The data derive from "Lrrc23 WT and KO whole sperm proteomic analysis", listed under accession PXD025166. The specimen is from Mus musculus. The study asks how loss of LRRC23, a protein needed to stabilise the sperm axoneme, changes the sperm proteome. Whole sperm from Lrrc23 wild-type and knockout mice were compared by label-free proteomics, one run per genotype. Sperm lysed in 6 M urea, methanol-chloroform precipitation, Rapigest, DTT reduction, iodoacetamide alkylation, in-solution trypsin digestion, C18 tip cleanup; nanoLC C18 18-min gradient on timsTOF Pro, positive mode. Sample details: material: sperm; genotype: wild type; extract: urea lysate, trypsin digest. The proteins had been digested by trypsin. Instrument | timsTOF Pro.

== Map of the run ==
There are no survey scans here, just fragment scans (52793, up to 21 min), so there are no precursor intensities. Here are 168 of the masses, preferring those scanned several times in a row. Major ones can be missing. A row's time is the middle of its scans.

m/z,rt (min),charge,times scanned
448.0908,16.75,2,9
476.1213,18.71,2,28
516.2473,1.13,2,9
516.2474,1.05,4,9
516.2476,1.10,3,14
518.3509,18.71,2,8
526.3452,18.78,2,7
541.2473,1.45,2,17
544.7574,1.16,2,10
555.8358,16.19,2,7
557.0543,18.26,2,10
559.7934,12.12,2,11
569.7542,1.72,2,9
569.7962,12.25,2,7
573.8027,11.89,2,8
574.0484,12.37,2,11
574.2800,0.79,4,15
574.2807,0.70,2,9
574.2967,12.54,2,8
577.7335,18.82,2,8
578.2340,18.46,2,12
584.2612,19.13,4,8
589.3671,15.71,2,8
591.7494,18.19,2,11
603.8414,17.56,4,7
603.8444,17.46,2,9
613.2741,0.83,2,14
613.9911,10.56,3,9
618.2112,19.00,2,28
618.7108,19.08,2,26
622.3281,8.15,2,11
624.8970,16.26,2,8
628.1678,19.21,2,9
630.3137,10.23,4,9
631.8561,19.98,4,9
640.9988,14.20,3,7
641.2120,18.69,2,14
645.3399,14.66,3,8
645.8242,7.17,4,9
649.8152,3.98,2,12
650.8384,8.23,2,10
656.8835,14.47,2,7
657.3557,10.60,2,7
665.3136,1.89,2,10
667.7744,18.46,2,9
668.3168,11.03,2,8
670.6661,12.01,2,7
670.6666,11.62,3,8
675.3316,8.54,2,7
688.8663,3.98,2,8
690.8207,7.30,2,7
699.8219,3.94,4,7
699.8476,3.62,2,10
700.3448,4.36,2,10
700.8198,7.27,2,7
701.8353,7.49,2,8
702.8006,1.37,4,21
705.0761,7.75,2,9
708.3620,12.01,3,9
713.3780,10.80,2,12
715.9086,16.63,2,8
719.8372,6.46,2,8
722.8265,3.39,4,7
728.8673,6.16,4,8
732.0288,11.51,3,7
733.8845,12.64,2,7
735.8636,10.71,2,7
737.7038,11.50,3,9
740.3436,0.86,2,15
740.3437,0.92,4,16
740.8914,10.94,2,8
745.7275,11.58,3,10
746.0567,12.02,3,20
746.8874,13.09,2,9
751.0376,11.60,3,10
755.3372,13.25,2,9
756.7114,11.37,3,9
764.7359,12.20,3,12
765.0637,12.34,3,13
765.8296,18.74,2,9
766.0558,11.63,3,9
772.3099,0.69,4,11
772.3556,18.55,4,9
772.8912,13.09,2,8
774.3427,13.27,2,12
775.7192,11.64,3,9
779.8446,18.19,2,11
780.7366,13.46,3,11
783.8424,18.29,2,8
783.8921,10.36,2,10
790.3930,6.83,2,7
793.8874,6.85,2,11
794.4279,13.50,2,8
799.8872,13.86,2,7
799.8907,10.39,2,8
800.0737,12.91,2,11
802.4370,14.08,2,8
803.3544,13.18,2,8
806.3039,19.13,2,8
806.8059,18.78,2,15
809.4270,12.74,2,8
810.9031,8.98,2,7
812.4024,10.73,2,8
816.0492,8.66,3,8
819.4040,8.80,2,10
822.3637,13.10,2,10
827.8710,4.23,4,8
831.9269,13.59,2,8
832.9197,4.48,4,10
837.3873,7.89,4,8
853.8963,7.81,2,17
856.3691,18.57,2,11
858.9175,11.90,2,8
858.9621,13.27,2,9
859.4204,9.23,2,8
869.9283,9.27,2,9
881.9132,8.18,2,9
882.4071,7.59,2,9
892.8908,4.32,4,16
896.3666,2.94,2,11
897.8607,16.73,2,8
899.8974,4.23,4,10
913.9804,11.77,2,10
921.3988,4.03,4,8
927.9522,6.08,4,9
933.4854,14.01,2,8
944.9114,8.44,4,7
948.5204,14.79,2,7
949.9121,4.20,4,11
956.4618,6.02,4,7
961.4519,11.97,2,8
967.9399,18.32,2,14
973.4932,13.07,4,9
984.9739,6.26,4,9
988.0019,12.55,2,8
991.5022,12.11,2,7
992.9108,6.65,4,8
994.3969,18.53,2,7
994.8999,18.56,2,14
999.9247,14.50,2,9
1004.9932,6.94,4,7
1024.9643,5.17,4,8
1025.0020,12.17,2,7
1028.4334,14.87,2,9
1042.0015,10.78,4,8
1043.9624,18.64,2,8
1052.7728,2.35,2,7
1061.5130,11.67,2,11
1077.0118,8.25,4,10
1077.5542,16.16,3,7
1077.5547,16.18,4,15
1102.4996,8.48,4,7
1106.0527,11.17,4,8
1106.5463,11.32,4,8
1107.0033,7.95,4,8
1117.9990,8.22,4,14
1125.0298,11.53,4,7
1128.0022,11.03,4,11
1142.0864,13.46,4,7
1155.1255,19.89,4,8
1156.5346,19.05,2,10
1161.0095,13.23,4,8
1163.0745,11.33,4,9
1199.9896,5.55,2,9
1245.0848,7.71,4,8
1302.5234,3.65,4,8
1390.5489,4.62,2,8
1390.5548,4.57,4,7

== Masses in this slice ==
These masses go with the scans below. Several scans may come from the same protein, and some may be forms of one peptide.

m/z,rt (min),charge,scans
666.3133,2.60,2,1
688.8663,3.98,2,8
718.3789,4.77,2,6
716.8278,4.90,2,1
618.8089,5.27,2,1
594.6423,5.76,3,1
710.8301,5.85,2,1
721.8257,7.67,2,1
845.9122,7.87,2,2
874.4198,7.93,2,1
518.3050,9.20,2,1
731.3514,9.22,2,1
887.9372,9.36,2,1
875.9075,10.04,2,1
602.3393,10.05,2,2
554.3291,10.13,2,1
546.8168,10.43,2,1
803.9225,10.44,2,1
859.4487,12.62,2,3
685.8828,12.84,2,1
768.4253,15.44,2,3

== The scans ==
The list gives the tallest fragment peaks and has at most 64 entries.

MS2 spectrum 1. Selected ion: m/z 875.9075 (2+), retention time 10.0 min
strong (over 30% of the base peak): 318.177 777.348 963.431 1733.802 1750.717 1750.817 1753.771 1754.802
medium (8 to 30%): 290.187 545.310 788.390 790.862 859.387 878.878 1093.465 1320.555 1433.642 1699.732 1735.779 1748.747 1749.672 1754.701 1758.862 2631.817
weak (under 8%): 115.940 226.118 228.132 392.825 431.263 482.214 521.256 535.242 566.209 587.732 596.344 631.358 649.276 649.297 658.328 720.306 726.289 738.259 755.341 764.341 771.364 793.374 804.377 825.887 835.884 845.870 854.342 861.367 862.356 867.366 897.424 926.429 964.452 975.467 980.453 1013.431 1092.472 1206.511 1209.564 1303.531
Explained peaks:
535.242	y_5
649.297	y_6
777.348	y_7
963.431	y_8
482.214	y_8(2+)
1092.472	y_9
1206.511	y_10
1320.555	y_11
1433.642	y_12
790.862	y_13(2+)
318.177	b_2
431.263	b_3
545.310	b_4
788.390	b_6
1303.531	y_11-NH3
771.364	b_6-NH3
290.187	a_2
1750.817	precursor
Putative peptide: [+57.0215]-IFINNEWQNSESGR 0.80
Protein: Retinal dehydrogenase 2 (Aldh1a2, Q62148), if the peptide is right

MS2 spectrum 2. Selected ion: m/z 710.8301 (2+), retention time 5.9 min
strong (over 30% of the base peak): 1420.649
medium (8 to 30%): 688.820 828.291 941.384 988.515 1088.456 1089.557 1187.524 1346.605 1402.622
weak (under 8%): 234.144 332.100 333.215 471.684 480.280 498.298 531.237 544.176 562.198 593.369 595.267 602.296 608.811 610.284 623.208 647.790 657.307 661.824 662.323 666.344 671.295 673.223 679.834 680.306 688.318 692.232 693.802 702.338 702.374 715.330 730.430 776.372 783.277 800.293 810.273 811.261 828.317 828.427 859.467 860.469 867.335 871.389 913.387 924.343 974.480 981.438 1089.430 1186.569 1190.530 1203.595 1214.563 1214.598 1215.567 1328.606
Explained peaks:
234.144	y_2
333.215	y_3
480.280	y_4
593.369	y_5
730.430	y_6
859.467	y_7
988.515	y_8
1089.557	y_9
1203.595	y_10
602.296	y_10(2+)
332.100	b_2
562.198	b_4
828.291	b_6
941.384	b_7
1088.456	b_8
1187.524	b_9
1186.569	y_10-NH3
544.176	b_4-H2O
673.223	b_5-H2O
810.273	b_6-H2O
811.261	b_6-NH3
924.343	b_7-NH3
913.387	a_7
1420.649	precursor
Putative peptide: [+57.0215]-C[+57.0215]NTEEHIFVSK 0.90
Protein: Lysosome-associated membrane glycoprotein 1 (Lamp1, P11438)

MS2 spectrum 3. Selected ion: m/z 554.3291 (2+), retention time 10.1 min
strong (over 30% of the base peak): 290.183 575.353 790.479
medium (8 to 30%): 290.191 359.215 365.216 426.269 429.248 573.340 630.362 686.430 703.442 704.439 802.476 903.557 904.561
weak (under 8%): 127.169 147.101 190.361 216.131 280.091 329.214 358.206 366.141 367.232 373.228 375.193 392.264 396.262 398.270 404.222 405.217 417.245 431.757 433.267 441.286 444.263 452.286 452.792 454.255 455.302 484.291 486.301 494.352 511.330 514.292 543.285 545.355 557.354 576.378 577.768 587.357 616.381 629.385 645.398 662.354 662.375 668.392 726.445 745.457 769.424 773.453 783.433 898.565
Explained peaks:
365.216	y_3
575.353	y_5
703.442	y_6
790.479	y_7
903.557	y_8
452.286	y_8(2+)
405.217	b_3
630.362	b_5
686.430	y_6-NH3
773.453	y_7-NH3
290.183	a_2
426.269	int LSKP
429.248	int PIFA
Putative peptide: [+57.0215]-FLSKPIFAK 0.90
Protein: Glutathione S-transferase Mu 2 (Gstm2, P15626)

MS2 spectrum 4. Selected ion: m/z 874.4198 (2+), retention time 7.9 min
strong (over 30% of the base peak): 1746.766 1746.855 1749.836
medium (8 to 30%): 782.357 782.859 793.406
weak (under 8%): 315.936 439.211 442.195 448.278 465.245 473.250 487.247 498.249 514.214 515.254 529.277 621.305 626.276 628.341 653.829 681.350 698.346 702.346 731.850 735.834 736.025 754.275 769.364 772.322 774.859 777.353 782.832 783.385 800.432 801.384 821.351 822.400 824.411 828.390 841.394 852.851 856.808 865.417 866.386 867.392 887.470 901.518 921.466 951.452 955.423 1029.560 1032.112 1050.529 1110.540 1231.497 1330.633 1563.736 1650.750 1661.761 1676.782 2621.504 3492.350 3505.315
Explained peaks: nothing assigned
Putative peptide: no confident match

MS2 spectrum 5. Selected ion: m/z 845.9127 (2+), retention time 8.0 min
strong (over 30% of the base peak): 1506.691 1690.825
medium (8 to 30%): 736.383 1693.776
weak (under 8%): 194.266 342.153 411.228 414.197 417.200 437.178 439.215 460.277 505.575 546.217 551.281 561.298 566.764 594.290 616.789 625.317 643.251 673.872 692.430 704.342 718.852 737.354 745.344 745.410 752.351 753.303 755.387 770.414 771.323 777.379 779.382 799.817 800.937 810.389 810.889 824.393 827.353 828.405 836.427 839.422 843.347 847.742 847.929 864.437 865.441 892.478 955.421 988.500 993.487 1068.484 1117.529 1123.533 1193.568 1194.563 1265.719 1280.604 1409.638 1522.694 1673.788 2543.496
Explained peaks:
439.215	y_3
736.383	y_6
864.437	y_7
993.487	y_8
1193.568	y_10
1280.604	y_11
1409.638	y_12
1506.691	y_13
810.389	y_14(2+)
411.228	b_4
955.421	b_9
745.344	y_13-NH3(2+)
551.281	b_6-H2O
643.251	int PESAEE
810.889	y_14(2+) iso1
1194.563	y_10 iso1
Putative peptide: ALPESAEEQPSLYEK 0.99
Protein: Novel acetylcholine receptor chaperone (Tmem35a, Q9D328)

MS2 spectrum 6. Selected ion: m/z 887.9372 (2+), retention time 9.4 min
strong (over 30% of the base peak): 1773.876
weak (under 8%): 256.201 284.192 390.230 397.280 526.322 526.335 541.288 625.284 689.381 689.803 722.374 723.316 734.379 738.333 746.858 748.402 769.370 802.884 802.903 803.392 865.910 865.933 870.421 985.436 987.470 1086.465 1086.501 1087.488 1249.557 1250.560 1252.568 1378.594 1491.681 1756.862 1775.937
Explained peaks:
390.230	y_3
769.370	y_6
870.421	y_7
985.436	y_8
1086.501	y_9
1249.557	y_10
625.284	y_10(2+)
1378.594	y_11
689.803	y_11(2+)
1491.681	y_12
802.884	y_13(2+)
284.192	b_2
397.280	b_3
526.322	b_4
689.381	b_5
256.201	a_2
1250.560	y_10 iso1
Putative peptide: [+57.0215]-LLLEYTDTSYEDKK 0.90
Protein: Glutathione S-transferase Mu 2 (Gstm2, P15626)

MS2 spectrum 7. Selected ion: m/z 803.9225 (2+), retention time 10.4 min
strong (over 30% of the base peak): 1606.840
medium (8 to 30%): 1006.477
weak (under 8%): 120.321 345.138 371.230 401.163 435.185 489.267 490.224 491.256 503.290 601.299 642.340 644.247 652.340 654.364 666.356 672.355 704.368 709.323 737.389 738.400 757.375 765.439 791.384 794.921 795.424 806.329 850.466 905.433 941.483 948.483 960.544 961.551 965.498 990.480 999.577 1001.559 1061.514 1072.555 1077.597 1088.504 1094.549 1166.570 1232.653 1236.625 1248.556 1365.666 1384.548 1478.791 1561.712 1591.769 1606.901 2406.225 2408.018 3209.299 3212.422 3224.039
Explained peaks:
503.290	y_4
666.356	y_5
737.389	y_6
850.466	y_7
965.498	y_8
1094.549	y_9
1236.625	y_11
1365.666	y_12
371.230	b_3
642.340	b_6
757.375	b_7
941.483	b_9
948.483	y_8-NH3
794.921	precursor-H2O(2+)
795.424	precursor-NH3(2+)
1606.840	precursor
Putative peptide: KLEAAEDIAYQLSR 0.90
Protein: Prohibitin 1 (Phb1, P67778)
Probably mixed in: FASEIAGVDDLGTTGR [z=2] - b_4 435.185, y_5 491.256, y_10 990.480, y_11 1061.514

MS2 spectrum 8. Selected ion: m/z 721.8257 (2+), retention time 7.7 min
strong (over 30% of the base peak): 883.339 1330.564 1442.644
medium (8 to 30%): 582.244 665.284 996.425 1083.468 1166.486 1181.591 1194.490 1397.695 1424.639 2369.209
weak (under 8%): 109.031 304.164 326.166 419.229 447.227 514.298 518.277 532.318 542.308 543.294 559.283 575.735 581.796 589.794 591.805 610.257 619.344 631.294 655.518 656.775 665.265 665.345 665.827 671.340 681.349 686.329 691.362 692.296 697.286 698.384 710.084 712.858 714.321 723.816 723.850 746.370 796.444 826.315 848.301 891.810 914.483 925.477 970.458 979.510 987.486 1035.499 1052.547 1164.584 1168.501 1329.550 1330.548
Explained peaks:
304.164	y_2
582.244	y_4
697.286	y_5
826.315	y_6
883.339	y_7
996.425	y_8
1083.468	y_9
1166.486	y_10
1329.550	y_11
665.284	y_11(2+)
447.227	b_4
746.370	b_7
656.775	y_11-NH3(2+)
419.229	a_4
1442.644	precursor
1330.548	y_11 iso1
Putative peptide: IYT[-18.0106]SIGEDYDER 0.90
Protein: Prohibitin 1 (Phb1, P67778)

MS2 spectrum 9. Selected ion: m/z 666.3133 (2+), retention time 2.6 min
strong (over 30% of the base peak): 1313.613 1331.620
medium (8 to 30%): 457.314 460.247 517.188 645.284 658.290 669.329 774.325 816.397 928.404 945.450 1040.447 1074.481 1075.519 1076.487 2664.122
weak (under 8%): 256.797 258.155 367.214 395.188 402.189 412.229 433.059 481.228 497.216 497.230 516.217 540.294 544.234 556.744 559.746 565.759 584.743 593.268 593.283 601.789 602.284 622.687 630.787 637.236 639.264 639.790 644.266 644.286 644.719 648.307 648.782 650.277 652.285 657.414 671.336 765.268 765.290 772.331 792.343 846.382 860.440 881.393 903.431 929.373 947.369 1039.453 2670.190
Explained peaks:
816.397	y_6
945.450	y_7
1074.481	y_8
630.787	y_10(2+)
645.284	b_6
774.325	b_7
928.404	y_7-NH3
1331.620	precursor
Putative peptide: AVSEEEEVFHR 0.99
Protein: Cilia and flagella associated protein 46 (Cfap46, E9Q2C0)

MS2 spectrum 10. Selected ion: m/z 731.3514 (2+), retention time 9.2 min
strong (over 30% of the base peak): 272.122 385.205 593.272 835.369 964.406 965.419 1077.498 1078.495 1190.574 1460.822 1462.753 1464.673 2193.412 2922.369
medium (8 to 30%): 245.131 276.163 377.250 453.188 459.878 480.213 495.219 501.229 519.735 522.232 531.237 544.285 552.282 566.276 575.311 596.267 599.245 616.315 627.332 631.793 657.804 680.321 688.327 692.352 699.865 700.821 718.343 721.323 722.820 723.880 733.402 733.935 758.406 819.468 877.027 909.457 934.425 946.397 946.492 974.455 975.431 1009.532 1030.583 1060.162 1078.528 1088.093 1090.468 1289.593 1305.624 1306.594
Explained peaks:
276.163	y_2
522.232	y_4
593.272	y_5
721.323	y_6
835.369	y_7
964.406	y_8
1077.498	y_9
1190.574	y_10
1305.624	y_11
272.122	b_2
385.205	b_3
627.332	b_5
946.397	y_8-H2O
Putative peptide: [+57.0215]-VDILENQAMDTR 0.85
Protein: Glutathione S-transferase Mu 2 (Gstm2, P15626)

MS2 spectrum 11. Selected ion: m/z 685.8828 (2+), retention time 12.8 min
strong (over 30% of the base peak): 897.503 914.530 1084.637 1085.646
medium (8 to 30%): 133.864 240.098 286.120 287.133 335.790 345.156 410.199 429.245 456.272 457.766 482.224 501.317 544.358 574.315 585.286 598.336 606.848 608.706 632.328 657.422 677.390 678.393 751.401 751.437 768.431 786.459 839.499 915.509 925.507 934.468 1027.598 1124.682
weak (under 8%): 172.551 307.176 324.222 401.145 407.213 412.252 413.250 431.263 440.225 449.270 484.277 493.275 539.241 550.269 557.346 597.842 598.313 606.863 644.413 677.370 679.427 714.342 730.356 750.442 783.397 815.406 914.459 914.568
Explained peaks:
431.263	y_4
657.422	y_6
786.459	y_7
914.530	y_8
457.766	y_8(2+)
1027.598	y_9
1084.637	y_10
606.848	y_11(2+)
287.133	b_3
585.286	b_6
714.342	b_7
413.250	y_4-H2O
897.503	y_8-NH3
597.842	y_11-H2O(2+)
598.336	y_11-NH3(2+)
677.370	precursor-NH3(2+)
484.277	int IQEL
1085.646	y_10 iso1
Putative peptide: SAQGIQELLNVAK 0.99
Protein: Ectonucleoside triphosphate diphosphohydrolase 6 (Entpd6, Q3U0P5)

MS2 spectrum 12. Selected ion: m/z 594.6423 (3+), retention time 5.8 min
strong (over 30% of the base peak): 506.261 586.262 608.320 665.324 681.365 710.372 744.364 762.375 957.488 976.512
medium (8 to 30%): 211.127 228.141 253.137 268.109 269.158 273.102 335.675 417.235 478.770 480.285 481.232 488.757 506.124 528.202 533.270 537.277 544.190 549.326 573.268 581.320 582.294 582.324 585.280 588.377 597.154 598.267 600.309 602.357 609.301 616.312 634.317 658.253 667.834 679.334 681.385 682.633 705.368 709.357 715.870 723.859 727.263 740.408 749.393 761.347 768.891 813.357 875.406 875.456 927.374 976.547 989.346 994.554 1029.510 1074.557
Explained peaks:
762.375	y_6
875.456	y_7
976.512	y_8
488.757	y_8(2+)
537.277	y_9(2+)
228.141	b_2
608.320	b_6
709.357	b_7
506.261	y_4-H2O
744.364	y_6-H2O
768.891	y_14-H2O(2+)
681.365	a_7
679.334	int PTLTHE
Putative peptide: ARPPGETPTLTHETFK 0.80
Protein: Ectonucleoside triphosphate diphosphohydrolase 6 (Entpd6, Q3U0P5), if the peptide is right

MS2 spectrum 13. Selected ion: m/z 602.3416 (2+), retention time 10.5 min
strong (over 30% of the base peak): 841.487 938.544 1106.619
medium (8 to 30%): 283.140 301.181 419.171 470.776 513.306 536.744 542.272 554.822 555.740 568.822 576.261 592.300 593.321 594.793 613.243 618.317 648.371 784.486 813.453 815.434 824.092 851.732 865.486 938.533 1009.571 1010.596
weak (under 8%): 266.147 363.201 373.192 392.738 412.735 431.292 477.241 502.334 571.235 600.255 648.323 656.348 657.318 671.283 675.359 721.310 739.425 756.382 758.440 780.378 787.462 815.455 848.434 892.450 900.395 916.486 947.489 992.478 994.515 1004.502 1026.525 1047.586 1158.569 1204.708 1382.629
Explained peaks:
502.334	y_4
392.738	y_7(2+)
841.487	y_8
938.544	y_9
1009.571	y_10
1106.619	y_11
266.147	b_3
363.201	b_4
815.434	b_9
916.486	b_10
412.735	y_8-NH3(2+)
283.140	int PGQ
477.241	int PAPGPG
Putative peptide: PPAPGPGQLTLR 0.99
Protein: Synaptic vesicle membrane protein VAT-1 homolog (Vat1, Q62465)

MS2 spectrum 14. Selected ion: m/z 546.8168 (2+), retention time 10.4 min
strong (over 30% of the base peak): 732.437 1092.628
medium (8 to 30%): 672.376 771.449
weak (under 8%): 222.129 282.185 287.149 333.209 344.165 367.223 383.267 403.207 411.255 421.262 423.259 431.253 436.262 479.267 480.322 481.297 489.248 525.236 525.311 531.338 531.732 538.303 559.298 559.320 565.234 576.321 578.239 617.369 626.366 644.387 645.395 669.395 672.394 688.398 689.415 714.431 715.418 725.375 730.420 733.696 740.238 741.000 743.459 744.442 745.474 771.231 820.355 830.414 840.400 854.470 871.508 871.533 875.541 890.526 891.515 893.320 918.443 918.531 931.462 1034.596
Explained peaks:
421.262	y_3
732.437	y_6
559.298	b_4
672.376	b_5
771.449	b_6
918.531	b_7
617.369	y_5-H2O
714.431	y_6-H2O
715.418	y_6-NH3
871.508	y_7-NH3
436.262	y_7-NH3(2+)
333.209	a_2
644.387	a_5
743.459	a_6
890.526	a_7
538.303	precursor-NH3(2+)
1092.628	precursor
Putative peptide: [+57.0215]-FRPTLVFR 0.65
Protein: 4-aminobutyrate aminotransferase, mitochondrial (Abat, P61922), if the peptide is right

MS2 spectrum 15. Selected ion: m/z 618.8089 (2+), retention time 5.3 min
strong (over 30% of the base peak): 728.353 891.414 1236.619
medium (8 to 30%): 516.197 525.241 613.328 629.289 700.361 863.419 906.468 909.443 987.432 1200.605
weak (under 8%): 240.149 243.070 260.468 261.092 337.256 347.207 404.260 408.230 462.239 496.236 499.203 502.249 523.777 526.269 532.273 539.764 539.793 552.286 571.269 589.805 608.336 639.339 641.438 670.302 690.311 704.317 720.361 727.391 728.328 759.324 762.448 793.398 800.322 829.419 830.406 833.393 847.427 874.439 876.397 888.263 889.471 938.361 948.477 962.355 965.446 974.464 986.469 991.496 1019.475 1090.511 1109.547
Explained peaks:
608.336	y_5
516.197	b_4
629.289	b_5
728.353	b_6
891.414	b_7
1019.475	b_8
1090.511	b_9
552.286	y_9-H2O(2+)
700.361	a_6
863.419	a_7
1236.619	precursor
Putative peptide: DREDLVYQAK 0.99
Protein: 14-3-3 protein epsilon (Ywhae, P62259)

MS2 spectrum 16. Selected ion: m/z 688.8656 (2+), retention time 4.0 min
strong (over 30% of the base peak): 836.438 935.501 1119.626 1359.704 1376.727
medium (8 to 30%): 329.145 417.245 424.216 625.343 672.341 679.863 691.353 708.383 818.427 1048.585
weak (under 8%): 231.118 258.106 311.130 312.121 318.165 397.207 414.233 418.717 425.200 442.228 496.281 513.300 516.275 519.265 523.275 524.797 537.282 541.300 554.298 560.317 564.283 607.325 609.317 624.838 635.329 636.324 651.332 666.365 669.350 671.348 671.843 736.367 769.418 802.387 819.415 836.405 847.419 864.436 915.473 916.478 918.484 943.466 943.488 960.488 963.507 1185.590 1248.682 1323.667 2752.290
Explained peaks:
607.325	y_4
708.383	y_5
836.438	y_6
418.717	y_6(2+)
541.300	b_4
669.350	b_5
537.282	b_8(2+)
691.353	y_5-NH3
818.427	y_6-H2O
819.415	y_6-NH3
523.275	b_4-H2O
651.332	b_5-H2O
1185.590	b_9-NH3
513.300	a_4
679.863	precursor-H2O(2+)
Putative peptide: [+57.0215]-IQEIQTFRER 0.35
Protein: Adenylyl cyclase-associated protein 2 (Cap2, Q9CYT6), if the peptide is right

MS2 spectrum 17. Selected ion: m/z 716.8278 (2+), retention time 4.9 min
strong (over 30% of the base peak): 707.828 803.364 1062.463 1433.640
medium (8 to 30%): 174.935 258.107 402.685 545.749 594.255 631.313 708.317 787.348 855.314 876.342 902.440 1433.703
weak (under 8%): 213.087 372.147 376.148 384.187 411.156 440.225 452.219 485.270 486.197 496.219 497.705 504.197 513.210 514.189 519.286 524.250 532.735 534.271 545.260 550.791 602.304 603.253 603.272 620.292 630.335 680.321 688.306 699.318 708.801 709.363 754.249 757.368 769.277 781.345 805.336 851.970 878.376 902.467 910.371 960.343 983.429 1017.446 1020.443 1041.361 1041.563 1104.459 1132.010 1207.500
Explained peaks:
631.313	y_5
803.364	y_7
902.440	y_8
1062.463	y_9
258.107	b_2
513.210	b_4-H2O
514.189	b_4-NH3
983.429	b_9-H2O
707.828	precursor-H2O(2+)
708.317	precursor-NH3(2+)
Putative peptide: QELC[+57.0215]VGDQAQER 0.90
Protein: Actin-related protein T3 (Actrt3, Q8BXF8)

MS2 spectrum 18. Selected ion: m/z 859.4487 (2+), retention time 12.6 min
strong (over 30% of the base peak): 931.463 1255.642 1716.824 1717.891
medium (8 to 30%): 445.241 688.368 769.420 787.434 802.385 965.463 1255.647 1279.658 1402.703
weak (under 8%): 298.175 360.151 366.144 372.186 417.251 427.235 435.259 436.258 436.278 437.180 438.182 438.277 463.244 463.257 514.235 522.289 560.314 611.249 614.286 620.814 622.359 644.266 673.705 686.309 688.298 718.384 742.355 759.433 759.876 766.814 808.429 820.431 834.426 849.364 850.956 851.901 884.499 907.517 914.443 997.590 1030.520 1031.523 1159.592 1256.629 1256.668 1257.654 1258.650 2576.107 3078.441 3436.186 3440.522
Explained peaks:
834.426	y_7
931.463	y_8
1030.520	y_9
1255.647	y_11
1402.703	y_12
463.257	b_4
560.314	b_5
688.368	b_6
787.434	b_7
884.499	b_8
997.590	b_9
1258.650	b_11
914.443	y_8-NH3
298.175	b_3-H2O
445.241	b_4-H2O
769.420	b_7-H2O
435.259	a_4
1717.891	precursor
1031.523	y_9 iso1
Putative peptide: ITTFPQVPITC[+57.0215]DAVR 0.99
Protein: Transcription elongation factor A protein 2 (Tcea2, Q9QVN7)

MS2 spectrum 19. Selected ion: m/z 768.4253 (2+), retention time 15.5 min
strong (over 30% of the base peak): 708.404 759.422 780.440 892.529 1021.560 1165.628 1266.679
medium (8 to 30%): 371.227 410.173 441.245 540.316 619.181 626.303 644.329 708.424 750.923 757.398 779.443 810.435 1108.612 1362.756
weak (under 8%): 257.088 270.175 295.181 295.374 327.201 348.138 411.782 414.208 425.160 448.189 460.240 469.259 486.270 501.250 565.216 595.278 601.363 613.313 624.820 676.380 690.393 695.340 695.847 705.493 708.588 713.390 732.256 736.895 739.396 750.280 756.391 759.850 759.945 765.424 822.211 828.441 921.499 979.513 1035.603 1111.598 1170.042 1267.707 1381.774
Explained peaks:
441.245	y_3
540.316	y_4
708.404	y_6
779.443	y_7
892.529	y_8
1021.560	y_9
1108.612	y_10
1165.628	y_11
1266.679	y_12
690.393	y_13(2+)
371.227	b_3
644.329	b_6
757.398	b_7
828.441	b_8
1362.756	y_13-NH3
626.303	b_6-H2O
739.396	b_7-H2O
810.435	b_8-H2O
759.422	precursor-H2O(2+)
Putative peptide: [+57.0215]-VLTGSELAPAVFFK 0.65
Protein: Scm polycomb group protein like 2 (Scml2, B1AVB2), if the peptide is right

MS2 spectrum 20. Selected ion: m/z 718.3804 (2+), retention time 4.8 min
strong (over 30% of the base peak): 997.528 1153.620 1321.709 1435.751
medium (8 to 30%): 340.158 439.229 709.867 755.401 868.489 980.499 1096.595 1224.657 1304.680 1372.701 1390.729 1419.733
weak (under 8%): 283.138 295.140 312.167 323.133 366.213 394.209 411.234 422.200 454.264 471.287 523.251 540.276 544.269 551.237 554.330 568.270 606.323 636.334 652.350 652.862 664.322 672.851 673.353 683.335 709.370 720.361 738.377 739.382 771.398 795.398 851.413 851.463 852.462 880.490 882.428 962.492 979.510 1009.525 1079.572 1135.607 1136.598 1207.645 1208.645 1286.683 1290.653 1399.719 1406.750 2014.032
Explained peaks:
868.489	y_7
997.528	y_8
1321.709	y_11
439.229	b_4
568.270	b_5
795.398	b_7
851.463	y_7-NH3
979.510	y_8-H2O
980.499	y_8-NH3
1304.680	y_11-NH3
652.350	y_11-H2O(2+)
422.200	b_4-NH3
411.234	a_4
540.276	a_5
709.370	precursor-H2O(2+)
709.867	precursor-NH3(2+)
1435.751	precursor
Putative peptide: NNPLENLEQ[-17.0265]ILR 0.20; alternatively NNLPELNEQ[-17.0265]ILR 0.15

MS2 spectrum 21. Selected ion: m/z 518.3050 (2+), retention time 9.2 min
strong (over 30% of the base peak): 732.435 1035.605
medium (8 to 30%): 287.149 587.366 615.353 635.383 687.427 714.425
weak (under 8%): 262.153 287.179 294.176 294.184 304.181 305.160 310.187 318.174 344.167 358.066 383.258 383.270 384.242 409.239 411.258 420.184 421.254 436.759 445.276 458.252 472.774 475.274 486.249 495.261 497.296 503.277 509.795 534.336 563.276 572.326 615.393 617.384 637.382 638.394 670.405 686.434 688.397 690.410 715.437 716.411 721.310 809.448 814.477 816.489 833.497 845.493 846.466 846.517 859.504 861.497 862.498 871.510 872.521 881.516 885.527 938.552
Explained peaks:
421.254	y_3
534.336	y_4
635.383	y_5
732.435	y_6
615.353	b_5
714.425	b_6
861.497	b_7
305.160	y_2-NH3
871.510	y_7-NH3
287.149	b_2-NH3
587.366	a_5
686.434	a_6
833.497	a_7
509.795	precursor-NH3(2+)
1035.605	precursor
411.258	int PTLV
872.521	y_7-NH3 iso1
Putative peptide: FRPTLVFR 0.99
Protein: 4-aminobutyrate aminotransferase, mitochondrial (Abat, P61922)

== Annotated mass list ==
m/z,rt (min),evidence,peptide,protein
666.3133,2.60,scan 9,AVSEEEEVFHR,Cfap46
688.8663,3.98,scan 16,[+57.0215]-IQEIQTFRER (only a guess),"Cap2, if the peptide is right"
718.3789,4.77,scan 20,NNPLENLEQ[-17.0265]ILR (only a guess),-
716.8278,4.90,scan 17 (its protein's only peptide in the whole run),QELC[+57.0215]VGDQAQER,Actrt3 (rests on one peptide)
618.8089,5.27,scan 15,DREDLVYQAK,Ywhae
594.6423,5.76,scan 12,ARPPGETPTLTHETFK (uncertain),"Entpd6, if the peptide is right"
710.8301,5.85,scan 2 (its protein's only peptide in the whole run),[+57.0215]-C[+57.0215]NTEEHIFVSK,Lamp1 (rests on one peptide)
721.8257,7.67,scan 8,IYT[-18.0106]SIGEDYDER,Phb1
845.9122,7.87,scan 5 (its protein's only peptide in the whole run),ALPESAEEQPSLYEK,Tmem35a (rests on one peptide)
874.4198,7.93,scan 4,not assigned,-
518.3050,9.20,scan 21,FRPTLVFR,Abat
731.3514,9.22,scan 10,[+57.0215]-VDILENQAMDTR,Gstm2
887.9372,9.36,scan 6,[+57.0215]-LLLEYTDTSYEDKK,Gstm2
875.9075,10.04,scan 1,[+57.0215]-IFINNEWQNSESGR (uncertain),"Aldh1a2, if the peptide is right"
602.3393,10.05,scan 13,PPAPGPGQLTLR,Vat1
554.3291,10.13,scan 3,[+57.0215]-FLSKPIFAK,Gstm2
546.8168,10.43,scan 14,[+57.0215]-FRPTLVFR (uncertain),"Abat, if the peptide is right"
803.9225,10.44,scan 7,KLEAAEDIAYQLSR,Phb1
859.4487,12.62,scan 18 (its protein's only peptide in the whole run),ITTFPQVPITC[+57.0215]DAVR,Tcea2 (rests on one peptide)
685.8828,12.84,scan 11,SAQGIQELLNVAK,Entpd6
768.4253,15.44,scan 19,[+57.0215]-VLTGSELAPAVFFK (uncertain),"Scml2, if the peptide is right"

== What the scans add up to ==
- Scans 3, 6 and 10: 3 peptides of Glutathione S-transferase Mu 2 (Gstm2, P15626). These scans cover residues 19-32, 97-108 and 203-211 of its 218 residues.
- Scans 7 and 8: 2 peptides of Prohibitin 1 (Phb1, P67778). These scans cover residues 106-117 and 240-253 of its 272 residues.